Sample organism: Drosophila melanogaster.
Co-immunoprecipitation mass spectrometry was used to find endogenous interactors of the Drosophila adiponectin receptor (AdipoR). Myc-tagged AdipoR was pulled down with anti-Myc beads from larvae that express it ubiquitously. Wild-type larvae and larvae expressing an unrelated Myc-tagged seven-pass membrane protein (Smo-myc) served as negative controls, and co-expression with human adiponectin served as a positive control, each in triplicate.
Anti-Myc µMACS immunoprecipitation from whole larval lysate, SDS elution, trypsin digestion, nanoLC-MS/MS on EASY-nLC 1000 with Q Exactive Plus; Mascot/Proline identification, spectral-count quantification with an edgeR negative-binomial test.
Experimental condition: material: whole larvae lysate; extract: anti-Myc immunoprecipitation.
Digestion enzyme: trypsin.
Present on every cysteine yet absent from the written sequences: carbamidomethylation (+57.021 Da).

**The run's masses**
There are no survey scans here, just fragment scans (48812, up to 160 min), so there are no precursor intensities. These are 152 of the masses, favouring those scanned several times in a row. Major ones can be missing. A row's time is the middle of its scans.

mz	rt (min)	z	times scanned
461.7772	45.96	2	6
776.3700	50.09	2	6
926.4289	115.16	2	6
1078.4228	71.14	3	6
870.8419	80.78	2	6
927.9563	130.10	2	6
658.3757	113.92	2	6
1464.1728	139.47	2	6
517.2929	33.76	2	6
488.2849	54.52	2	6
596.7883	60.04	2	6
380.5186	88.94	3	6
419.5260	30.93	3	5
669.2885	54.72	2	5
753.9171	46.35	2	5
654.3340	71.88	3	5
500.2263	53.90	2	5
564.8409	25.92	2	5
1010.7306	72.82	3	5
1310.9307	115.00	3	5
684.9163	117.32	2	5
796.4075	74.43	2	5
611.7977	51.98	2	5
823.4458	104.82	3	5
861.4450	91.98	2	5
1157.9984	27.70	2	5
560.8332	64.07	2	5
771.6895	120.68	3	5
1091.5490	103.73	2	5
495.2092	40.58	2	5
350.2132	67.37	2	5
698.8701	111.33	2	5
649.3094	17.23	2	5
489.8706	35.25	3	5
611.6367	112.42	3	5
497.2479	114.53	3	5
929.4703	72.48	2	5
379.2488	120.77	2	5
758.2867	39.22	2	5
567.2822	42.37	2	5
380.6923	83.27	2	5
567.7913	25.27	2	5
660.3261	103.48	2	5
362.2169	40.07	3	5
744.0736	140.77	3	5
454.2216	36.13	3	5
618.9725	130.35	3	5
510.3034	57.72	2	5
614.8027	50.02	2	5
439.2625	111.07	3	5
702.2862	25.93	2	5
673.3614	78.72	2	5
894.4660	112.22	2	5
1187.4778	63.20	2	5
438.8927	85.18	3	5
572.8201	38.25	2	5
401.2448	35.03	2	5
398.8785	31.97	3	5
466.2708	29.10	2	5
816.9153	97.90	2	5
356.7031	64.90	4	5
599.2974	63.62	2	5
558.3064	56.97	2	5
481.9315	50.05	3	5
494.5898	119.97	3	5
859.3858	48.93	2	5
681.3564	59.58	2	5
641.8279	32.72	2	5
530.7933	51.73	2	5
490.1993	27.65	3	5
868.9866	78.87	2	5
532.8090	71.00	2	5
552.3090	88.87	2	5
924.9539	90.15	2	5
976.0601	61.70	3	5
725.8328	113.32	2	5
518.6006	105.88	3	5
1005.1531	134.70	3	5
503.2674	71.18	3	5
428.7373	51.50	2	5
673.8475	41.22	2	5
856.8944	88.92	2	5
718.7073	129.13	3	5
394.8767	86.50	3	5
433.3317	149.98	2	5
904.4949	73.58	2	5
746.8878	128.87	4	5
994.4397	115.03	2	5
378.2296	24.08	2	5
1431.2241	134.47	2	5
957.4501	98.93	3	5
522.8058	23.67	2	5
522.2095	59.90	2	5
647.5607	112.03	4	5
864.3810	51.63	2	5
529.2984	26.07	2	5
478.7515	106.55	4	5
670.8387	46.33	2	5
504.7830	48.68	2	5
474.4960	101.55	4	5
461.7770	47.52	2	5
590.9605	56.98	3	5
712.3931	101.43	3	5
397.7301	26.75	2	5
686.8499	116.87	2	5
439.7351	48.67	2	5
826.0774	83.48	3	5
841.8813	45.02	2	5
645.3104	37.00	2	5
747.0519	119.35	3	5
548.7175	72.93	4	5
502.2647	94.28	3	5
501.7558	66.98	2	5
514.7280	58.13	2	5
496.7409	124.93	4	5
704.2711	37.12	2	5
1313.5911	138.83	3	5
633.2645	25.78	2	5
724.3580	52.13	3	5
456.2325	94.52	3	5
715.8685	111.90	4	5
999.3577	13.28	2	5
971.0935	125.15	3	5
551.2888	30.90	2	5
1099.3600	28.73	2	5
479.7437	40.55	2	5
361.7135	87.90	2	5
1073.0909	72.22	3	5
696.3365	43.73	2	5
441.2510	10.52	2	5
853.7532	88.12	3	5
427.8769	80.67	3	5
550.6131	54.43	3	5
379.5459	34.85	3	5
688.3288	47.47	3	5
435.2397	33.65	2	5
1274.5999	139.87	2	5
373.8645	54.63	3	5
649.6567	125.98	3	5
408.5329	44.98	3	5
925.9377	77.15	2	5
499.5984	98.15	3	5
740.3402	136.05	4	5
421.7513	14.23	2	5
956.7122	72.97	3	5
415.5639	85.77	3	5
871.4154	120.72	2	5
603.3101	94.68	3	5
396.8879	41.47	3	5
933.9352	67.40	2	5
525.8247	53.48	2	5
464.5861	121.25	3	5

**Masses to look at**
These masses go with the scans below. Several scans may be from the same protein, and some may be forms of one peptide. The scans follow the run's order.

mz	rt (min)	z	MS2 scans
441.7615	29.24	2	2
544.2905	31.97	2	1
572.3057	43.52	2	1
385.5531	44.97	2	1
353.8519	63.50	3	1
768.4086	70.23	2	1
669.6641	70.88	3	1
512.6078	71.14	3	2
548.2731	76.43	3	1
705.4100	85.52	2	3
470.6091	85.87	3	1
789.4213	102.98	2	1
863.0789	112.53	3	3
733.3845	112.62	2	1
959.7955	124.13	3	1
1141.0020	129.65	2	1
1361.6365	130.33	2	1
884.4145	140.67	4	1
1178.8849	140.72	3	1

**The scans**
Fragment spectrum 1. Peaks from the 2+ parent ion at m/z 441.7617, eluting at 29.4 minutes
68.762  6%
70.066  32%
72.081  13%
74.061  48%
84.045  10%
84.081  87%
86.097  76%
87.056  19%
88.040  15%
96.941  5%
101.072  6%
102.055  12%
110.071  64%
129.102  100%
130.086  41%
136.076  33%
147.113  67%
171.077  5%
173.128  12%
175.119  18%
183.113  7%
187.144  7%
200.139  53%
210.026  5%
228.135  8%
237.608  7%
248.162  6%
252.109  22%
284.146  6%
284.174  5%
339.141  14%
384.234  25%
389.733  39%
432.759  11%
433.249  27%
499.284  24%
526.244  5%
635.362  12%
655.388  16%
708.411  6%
Rank 1: NLRPPGTK - almost certain
From: very-long-chain enoyl-CoA reductase (Sc2-RA, B6IDR5)
Peak identities: imm(P) = 70.066, imm(T) = 74.061, imm(K-17) = 84.081, imm(L/I) = 86.097, a1 = 87.056, y1-18 = 129.102, y1-17 = 130.086, y1 = 147.113, a2 = 200.139, b2 = 228.135, y2 = 248.162, b3 = 384.234, precursor-18^2+ = 432.759, precursor-17^2+ = 433.249, y5 = 499.284, b6 = 635.362, y6 = 655.388

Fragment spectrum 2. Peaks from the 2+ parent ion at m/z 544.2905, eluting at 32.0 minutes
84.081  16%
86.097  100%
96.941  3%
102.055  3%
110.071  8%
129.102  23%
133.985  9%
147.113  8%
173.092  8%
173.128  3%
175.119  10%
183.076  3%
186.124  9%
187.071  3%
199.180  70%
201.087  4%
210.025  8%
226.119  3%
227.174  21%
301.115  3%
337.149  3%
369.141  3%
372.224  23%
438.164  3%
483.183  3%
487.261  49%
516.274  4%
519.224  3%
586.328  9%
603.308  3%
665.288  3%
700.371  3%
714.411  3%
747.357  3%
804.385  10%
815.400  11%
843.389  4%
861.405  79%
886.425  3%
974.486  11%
Rank 1: ILGGGSSGSPQK - almost certain
From: Very-long-chain (3R)-3-hydroxyacyl-CoA dehydratase (Hacd1, Q9VKD2)
Peak identities: imm(K-17) = 84.081, imm(L/I) = 86.097, y1-18 = 129.102, y1 = 147.113, a2 = 199.180, internal PQ = 226.119, b2 = 227.174, y3 = 372.224, y5 = 516.274, y6 = 603.308, y8 = 747.357, y9 = 804.385, y10-18 = 843.389, y10 = 861.405, y11 = 974.486

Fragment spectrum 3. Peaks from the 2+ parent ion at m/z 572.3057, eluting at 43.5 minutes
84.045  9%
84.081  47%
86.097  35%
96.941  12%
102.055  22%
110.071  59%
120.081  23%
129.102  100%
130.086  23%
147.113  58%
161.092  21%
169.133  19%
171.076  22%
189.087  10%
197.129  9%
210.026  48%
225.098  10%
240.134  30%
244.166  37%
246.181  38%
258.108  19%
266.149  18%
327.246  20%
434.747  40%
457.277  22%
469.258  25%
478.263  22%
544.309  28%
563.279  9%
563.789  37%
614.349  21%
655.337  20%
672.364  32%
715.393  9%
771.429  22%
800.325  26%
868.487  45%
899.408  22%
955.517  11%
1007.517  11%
Rank 1: TSSPVQSPVNK - almost certain
From: Amphiphysin (Amph, Q7KLE5)
Peak identities: imm(Q-17) = 84.045, imm(K-17) = 84.081, y1-18 = 129.102, y1-17 = 130.086, y1 = 147.113, a2 = 161.092, internal PV-28 = 169.133, b2-18 = 171.076, b2 = 189.087, internal PV = 197.129, b3-18 = 258.108, y8^2+ = 434.747, y4 = 457.277, y9-18^2+ = 469.258, y9^2+ = 478.263, y5 = 544.309, precursor-17^2+ = 563.789, y6-17 = 655.337, y6 = 672.364, y7 = 771.429, y8 = 868.487, y9 = 955.517

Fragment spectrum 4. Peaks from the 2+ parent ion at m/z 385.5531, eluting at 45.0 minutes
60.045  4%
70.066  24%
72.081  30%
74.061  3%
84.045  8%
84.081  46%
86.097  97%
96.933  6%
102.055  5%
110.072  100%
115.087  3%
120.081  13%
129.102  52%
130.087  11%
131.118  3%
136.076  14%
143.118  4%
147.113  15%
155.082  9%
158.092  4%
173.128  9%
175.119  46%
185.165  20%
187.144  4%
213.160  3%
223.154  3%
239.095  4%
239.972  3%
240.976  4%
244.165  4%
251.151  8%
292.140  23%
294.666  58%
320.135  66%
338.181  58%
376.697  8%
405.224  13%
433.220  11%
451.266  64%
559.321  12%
Rank 1: none found

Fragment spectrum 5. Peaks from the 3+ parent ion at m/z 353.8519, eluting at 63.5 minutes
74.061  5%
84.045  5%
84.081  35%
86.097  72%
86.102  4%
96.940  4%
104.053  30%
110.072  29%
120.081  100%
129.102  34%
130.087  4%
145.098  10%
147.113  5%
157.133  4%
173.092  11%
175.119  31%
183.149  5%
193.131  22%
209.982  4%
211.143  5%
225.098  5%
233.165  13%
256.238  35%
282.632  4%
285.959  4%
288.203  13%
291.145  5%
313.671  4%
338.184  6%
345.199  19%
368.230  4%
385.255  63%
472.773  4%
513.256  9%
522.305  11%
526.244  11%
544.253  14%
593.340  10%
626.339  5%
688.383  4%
Rank 1: FSHATMPLR - almost certain
From: very-long-chain enoyl-CoA reductase (Sc2-RA, B6IDR5)
Peak identities: imm(T) = 74.061, imm(L/I) = 86.097, imm(M) = 104.053, imm(H) = 110.072, imm(F) = 120.081, internal AT-28 = 145.098, internal AT = 173.092, y1 = 175.119, internal PL-28 = 183.149, y3^2+ = 193.131, internal PL = 211.143, internal SH = 225.098, y2 = 288.203, y3-17 = 368.230, y3 = 385.255, b5-18 = 526.244, b5 = 544.253, y6 = 688.383

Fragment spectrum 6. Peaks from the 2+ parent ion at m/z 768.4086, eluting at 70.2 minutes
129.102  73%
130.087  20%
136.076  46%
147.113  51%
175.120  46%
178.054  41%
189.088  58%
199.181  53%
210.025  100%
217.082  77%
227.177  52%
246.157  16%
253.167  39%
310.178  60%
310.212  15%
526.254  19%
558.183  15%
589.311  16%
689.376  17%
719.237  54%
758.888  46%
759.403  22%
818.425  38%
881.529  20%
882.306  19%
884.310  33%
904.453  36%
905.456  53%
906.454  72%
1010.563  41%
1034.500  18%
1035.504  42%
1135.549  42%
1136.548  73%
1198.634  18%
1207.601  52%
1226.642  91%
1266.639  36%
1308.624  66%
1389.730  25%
Rank 1: LRPNSTVIESEYK - highly likely
From: Mitochondrial ribosomal protein L48, isoform A (mRpL48, Q9VQ35)
Peak identities: y1-18 = 129.102, y1-17 = 130.087, imm(Y) = 136.076, y1 = 147.113, b2-17 = 253.167, y2 = 310.178, y4 = 526.254, precursor-18^2+ = 759.403, b8 = 881.529, b9 = 1010.563, b11 = 1226.642, y11 = 1266.639

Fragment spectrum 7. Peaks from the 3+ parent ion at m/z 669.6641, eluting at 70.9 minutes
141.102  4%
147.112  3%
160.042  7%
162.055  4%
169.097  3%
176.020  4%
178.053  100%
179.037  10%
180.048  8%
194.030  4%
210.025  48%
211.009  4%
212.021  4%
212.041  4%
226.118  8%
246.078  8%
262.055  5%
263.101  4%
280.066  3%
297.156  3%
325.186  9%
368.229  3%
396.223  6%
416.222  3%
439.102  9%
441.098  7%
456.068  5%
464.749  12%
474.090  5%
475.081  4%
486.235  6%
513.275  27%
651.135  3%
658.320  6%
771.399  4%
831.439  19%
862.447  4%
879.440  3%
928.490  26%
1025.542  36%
Rank 1: not identified

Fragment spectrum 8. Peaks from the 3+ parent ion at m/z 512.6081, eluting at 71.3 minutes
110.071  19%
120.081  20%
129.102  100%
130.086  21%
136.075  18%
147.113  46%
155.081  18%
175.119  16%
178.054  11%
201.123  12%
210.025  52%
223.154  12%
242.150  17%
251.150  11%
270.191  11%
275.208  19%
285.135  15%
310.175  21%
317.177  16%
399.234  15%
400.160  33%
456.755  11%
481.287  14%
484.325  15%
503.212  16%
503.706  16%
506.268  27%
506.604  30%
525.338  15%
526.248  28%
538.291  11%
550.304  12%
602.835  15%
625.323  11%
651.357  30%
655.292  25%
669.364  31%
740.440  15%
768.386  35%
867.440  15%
Same neutral mass as scan 6, in a different charge state. The peaks in common include that scan's y1, y2 and y4.
Rank 1: LRPNSTVIESEYK - almost certain
From: Mitochondrial ribosomal protein L48, isoform A (mRpL48, Q9VQ35)
Peak identities: y1-18 = 129.102, y1-17 = 130.086, imm(Y) = 136.075, y1 = 147.113, b3-18^2+ = 175.119, internal TV = 201.123, b2 = 270.191, y2 = 310.175, b4 = 481.287, precursor-18^3+ = 506.604, y4 = 526.248, b5-18 = 550.304, b6-18 = 651.357, y5 = 655.292, b6 = 669.364, y7 = 867.440

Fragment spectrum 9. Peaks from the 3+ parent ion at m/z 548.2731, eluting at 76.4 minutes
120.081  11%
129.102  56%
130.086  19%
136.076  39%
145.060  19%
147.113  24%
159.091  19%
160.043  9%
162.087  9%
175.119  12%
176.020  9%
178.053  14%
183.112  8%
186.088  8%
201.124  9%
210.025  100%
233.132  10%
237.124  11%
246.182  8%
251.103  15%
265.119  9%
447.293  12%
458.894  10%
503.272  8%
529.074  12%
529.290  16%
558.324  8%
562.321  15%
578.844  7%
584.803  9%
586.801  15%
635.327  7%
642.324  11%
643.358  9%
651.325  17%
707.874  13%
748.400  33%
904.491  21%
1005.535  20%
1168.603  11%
Rank 1: SGQTTYTGVWDATKK - almost certain
From: Electrogenic aspartate/glutamate antiporter Aralar, mitochondrial (Aralar, Q9VA73)
Peak identities: y1-18 = 129.102, y1-17 = 130.086, imm(Y) = 136.076, b2 = 145.060, y1 = 147.113, imm(W) = 159.091, y4 = 447.293, y9^2+ = 503.272, y5 = 562.321, y10^2+ = 584.803, y11^2+ = 635.327, y6 = 748.400, y8 = 904.491, y9 = 1005.535, y10 = 1168.603

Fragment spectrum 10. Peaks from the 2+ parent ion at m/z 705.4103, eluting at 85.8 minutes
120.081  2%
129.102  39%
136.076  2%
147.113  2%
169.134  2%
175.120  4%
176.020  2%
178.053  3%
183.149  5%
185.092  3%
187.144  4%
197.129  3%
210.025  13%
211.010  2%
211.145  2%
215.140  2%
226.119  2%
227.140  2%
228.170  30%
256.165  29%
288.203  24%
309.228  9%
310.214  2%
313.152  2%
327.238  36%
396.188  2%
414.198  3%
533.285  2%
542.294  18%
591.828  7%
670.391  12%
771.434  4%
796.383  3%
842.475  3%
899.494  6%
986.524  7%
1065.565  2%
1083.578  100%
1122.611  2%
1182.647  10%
Rank 1: VKVPSGATPIGDLR - almost certain
From: very-long-chain enoyl-CoA reductase (Sc2-RA, B6IDR5)
Peak identities: internal VP-28 = 169.134, y1 = 175.120, internal PS = 185.092, internal VP = 197.129, b2-17 = 211.145, b2 = 228.170, y2 = 288.203, b3-18 = 309.228, b3-17 = 310.214, internal PSGA = 313.152, b3 = 327.238, internal PSGAT = 414.198, y11-18^2+ = 533.285, y11^2+ = 542.294, y12^2+ = 591.828, y6 = 670.391, y7 = 771.434, y8 = 842.475, y9 = 899.494, y10 = 986.524, y11-18 = 1065.565, y11 = 1083.578, b12 = 1122.611, y12 = 1182.647

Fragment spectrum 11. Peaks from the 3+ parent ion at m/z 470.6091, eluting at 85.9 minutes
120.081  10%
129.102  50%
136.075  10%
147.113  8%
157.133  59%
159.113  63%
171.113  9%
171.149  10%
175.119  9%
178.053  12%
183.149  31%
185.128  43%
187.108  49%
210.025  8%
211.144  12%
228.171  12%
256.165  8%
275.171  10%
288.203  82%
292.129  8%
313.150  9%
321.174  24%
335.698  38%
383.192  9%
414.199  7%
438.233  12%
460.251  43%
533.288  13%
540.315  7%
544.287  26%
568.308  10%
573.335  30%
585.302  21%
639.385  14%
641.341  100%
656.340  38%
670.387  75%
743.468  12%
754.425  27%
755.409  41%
Same neutral mass as scan 10, at another charge and at about the same time. The peaks in common include that scan's b2, y1, y2 and y6.
Rank 1: VKVPSGATPIGDLR - almost certain
From: very-long-chain enoyl-CoA reductase (Sc2-RA, B6IDR5)
Peak identities: y1 = 175.119, b2-17 = 211.144, b2 = 228.171, b5^2+ = 256.165, y2 = 288.203, internal PSGA = 313.150, y6^2+ = 335.698, internal PIGD = 383.192, internal PSGAT = 414.199, y4 = 460.251, y11-18^2+ = 533.288, y5 = 573.335, b7 = 639.385, y6 = 670.387
Apparently also in the isolation window: ALVAFYQK, 2+, precursor 470.27. Ions: y1 = 147.113, b2 = 185.128, y2 = 275.171, y3 = 438.233, y4 = 585.302, y5 = 656.340, y6 = 755.409

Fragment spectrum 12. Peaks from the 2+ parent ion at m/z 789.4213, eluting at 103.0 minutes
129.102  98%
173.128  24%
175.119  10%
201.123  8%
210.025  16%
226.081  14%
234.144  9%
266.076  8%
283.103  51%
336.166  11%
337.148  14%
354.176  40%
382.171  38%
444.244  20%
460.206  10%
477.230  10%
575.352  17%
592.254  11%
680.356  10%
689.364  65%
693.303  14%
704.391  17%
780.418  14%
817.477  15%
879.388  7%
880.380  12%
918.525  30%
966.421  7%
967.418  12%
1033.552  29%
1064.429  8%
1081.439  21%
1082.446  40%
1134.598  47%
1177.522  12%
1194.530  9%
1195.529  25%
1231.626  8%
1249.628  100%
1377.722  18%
Rank 1: SLKDTDTLESLSLR - almost certain
From: very-long-chain enoyl-CoA reductase (Sc2-RA, B6IDR5)
Peak identities: a2 = 173.128, y1 = 175.119, b2 = 201.123, b4 = 444.244, internal KDTD = 460.206, y5 = 575.352, y12-18^2+ = 680.356, y12^2+ = 689.364, y6 = 704.391, precursor-18^2+ = 780.418, y7 = 817.477, y8 = 918.525, y9 = 1033.552, y10 = 1134.598, y11-18 = 1231.626, y11 = 1249.628, y12 = 1377.722

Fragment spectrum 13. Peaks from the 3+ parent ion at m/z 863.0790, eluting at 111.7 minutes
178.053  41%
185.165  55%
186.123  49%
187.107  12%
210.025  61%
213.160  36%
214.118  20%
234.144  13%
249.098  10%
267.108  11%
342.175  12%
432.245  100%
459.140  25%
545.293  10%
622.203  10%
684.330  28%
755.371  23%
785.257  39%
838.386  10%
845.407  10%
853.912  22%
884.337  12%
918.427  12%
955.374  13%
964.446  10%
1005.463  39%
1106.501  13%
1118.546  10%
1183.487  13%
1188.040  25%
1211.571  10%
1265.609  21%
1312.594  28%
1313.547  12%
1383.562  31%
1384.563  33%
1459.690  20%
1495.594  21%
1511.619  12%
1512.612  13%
Rank 1: no reliable match

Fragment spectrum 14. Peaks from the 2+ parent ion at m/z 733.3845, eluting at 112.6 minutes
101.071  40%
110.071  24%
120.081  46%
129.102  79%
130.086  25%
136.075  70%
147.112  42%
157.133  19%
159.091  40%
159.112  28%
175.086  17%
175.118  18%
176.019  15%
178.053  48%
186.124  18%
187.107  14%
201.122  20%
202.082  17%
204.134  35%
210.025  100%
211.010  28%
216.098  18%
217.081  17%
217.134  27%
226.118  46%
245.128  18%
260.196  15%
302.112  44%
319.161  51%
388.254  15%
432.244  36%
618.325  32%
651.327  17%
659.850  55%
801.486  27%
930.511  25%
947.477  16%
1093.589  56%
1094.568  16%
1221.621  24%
Rank 1: FPQYESLNVQIK - highly likely
From: Mitochondrial ribosomal protein L48, isoform A (mRpL48, Q9VQ35)
Peak identities: imm(Q) = 101.071, imm(F) = 120.081, y1-18 = 129.102, y1-17 = 130.086, imm(Y) = 136.075, y1 = 147.112, a2 = 217.134, b2 = 245.128, y2 = 260.196, y3 = 388.254, y11^2+ = 659.850, y7 = 801.486, y9 = 1093.589

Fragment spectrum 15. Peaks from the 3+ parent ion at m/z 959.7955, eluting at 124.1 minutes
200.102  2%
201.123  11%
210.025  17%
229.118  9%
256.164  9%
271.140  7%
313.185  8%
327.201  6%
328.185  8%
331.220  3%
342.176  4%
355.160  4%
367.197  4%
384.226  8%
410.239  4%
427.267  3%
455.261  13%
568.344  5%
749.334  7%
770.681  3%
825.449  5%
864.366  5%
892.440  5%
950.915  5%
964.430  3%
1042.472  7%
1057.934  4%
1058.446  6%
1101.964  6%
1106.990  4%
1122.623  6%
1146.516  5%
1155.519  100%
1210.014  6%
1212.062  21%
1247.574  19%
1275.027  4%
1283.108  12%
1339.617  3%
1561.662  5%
Rank 1: LAQAALPEGVSLQVQEYTDDCEERR - highly likely
From: Mitochondrial ribosomal protein L48, isoform A (mRpL48, Q9VQ35)
Peak identities: internal AQ = 200.102, internal SL = 201.123, internal AAL = 256.164, internal AQA = 271.140, b3 = 313.185, y2 = 331.220, internal AQAA = 342.176, b4-17 = 367.197, b4 = 384.226, a5 = 427.267, b5 = 455.261, b6 = 568.344, y5 = 749.334, y6 = 864.366, y15^2+ = 964.430, y17^2+ = 1042.472, y18^2+ = 1106.990, y19-18^2+ = 1146.516, y19^2+ = 1155.519, y20^2+ = 1212.062, y21^2+ = 1247.574, y22^2+ = 1283.108

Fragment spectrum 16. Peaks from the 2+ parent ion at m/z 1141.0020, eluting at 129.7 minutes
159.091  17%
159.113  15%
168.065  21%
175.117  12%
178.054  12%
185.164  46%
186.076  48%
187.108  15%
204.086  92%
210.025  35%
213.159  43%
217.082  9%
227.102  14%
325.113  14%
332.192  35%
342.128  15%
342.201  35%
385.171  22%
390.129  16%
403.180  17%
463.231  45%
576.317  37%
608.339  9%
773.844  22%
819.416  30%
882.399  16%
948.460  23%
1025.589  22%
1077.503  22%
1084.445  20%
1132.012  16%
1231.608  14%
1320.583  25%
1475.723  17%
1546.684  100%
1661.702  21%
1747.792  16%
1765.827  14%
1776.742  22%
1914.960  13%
Rank 1: VIEYDDPEDQEEGWLMGQK - almost certain
From: Amphiphysin (Amph, Q7KLE5)
Peak identities: imm(W) = 159.091, a2 = 185.164, b2 = 213.159, internal PE = 227.102, y3 = 332.192, internal DPE = 342.128, b3 = 342.201, y4 = 463.231, y5 = 576.317, y13^2+ = 773.844, y7 = 819.416, y8 = 948.460, y9 = 1077.503, y11 = 1320.583, y13 = 1546.684, y14 = 1661.702, y15 = 1776.742

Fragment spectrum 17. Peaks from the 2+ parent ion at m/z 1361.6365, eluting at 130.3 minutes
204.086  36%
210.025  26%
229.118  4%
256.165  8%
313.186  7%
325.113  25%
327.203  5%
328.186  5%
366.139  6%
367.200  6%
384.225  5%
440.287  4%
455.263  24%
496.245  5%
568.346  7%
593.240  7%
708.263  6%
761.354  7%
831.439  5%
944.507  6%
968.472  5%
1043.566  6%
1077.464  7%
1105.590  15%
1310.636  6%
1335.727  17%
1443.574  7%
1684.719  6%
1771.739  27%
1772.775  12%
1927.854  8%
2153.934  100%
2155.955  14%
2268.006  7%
Rank 1: LAQAALPEGVSLQVQEYTDDCEER as its M+1 isotope - highly likely
From: Mitochondrial ribosomal protein L48, isoform A (mRpL48, Q9VQ35)
Peak identities: internal AAL = 256.165, b3 = 313.186, b4-17 = 367.200, b4 = 384.225, b5 = 455.263, b6 = 568.346, y4 = 593.240, y5 = 708.263, y18^2+ = 1077.464, y11 = 1443.574, y13 = 1684.719, y14 = 1771.739, y16 = 1927.854, y18 = 2153.934

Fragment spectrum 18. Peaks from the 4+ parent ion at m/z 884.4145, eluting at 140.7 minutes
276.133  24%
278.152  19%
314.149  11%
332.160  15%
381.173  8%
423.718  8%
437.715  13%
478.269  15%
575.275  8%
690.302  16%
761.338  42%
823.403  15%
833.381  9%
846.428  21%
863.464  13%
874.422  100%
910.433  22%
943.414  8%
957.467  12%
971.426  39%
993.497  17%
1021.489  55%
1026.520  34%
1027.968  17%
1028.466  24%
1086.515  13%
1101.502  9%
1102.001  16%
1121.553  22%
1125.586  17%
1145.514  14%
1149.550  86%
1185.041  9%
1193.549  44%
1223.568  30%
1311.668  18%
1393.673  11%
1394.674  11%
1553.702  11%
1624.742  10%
Rank 1: FRCPEALFQPSFLGMEACGIHETTYNSIMK - almost certain
From: Actin-5C (Act5C, P10987)
Peak identities: internal FQ = 276.133, y2 = 278.152, internal PSF-18 = 314.149, internal PSF = 332.160, b6^2+ = 381.173, b7^2+ = 437.715, y4 = 478.269, b9^2+ = 575.275, b5 = 690.302, b6 = 761.338, a7 = 846.428, b7 = 874.422, y8 = 957.467, y17^2+ = 971.426, a8 = 993.497, b8 = 1021.489, y18^2+ = 1027.968, y18^2+ isotope = 1028.466, y9 = 1086.515, y19^2+ = 1101.502, y19^2+ isotope = 1102.001, a9 = 1121.553, b9 = 1149.550, y21-17^2+ = 1185.041, y21^2+ = 1193.549, y10 = 1223.568, y12 = 1393.673, y12 isotope = 1394.674, y13 = 1553.702, y14 = 1624.742

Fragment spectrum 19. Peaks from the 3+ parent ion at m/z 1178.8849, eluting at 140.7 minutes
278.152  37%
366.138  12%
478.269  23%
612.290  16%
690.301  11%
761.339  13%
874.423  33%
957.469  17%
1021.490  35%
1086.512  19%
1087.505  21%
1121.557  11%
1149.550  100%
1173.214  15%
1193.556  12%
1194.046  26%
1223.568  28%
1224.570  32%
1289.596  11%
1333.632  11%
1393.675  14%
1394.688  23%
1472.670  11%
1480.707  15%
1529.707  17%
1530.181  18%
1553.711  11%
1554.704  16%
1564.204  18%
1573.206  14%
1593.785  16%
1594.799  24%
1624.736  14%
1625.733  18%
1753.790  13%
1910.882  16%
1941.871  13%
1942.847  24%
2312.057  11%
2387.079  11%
The same neutral mass as scan 18, at another charge and at about the same time. Recurring here: that scan's y4, y8, y9, y10, y12, y13, y14 and y21^2+.
Rank 1: FRCPEALFQPSFLGMEACGIHETTYNSIMK - almost certain
From: Actin-5C (Act5C, P10987)
Peak identities: y2 = 278.152, y4 = 478.269, y10^2+ = 612.290, b5 = 690.301, b6 = 761.339, b7 = 874.423, y8 = 957.469, b8 = 1021.490, y9 = 1086.512, a9 = 1121.557, b9 = 1149.550, precursor-17^3+ = 1173.214, y21^2+ = 1193.556, y10 = 1223.568, y10 isotope = 1224.570, b22^2+ = 1289.596, b11 = 1333.632, y12 = 1393.675, b12 = 1480.707, y13 = 1553.711, y13 isotope = 1554.704, b13 = 1593.785, b13 isotope = 1594.799, y14 = 1624.736, y14 isotope = 1625.733, y15 = 1753.790, b16 = 1910.882, b20 = 2312.057

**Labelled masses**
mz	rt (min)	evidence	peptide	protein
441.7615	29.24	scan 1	NLRPPGTK	Sc2-RA
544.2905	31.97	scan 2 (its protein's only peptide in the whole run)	ILGGGSSGSPQK	Hacd1 (rests on one peptide)
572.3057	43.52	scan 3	TSSPVQSPVNK	Amph
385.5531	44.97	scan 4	no label	-
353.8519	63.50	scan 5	FSHATMPLR	Sc2-RA
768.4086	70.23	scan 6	LRPNSTVIESEYK	mRpL48
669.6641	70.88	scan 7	no label	-
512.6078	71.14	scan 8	LRPNSTVIESEYK	mRpL48
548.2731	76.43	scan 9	SGQTTYTGVWDATKK	Aralar
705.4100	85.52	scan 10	VKVPSGATPIGDLR	Sc2-RA
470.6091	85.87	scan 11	VKVPSGATPIGDLR	Sc2-RA
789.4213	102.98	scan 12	SLKDTDTLESLSLR	Sc2-RA
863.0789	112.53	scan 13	no label	-
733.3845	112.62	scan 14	FPQYESLNVQIK	mRpL48
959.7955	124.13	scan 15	LAQAALPEGVSLQVQEYTDDCEERR	mRpL48
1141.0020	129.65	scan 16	VIEYDDPEDQEEGWLMGQK	Amph
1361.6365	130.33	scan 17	LAQAALPEGVSLQVQEYTDDCEER as its M+1 isotope	mRpL48
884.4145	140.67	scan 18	FRCPEALFQPSFLGMEACGIHETTYNSIMK	Act5C
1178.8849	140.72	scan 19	FRCPEALFQPSFLGMEACGIHETTYNSIMK	Act5C

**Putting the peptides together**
- Scans 1, 5, 10, 11 and 12: 4 peptides of very-long-chain enoyl-CoA reductase (Sc2-RA, B6IDR5). These scans cover residues 21-34, 60-73, 151-159 and 215-222 of its 306 residues.
- Scans 3 and 16: 2 peptides of Amphiphysin (Amph, Q7KLE5). These scans cover residues 257-267 and 567-585 of its 602 residues.
- Scans 6, 8, 14, 15 and 17: 4 peptides of Mitochondrial ribosomal protein L48, isoform A (mRpL48, Q9VQ35). These scans cover residues 43-54, 95-107 and 131-155 of its 181 residues.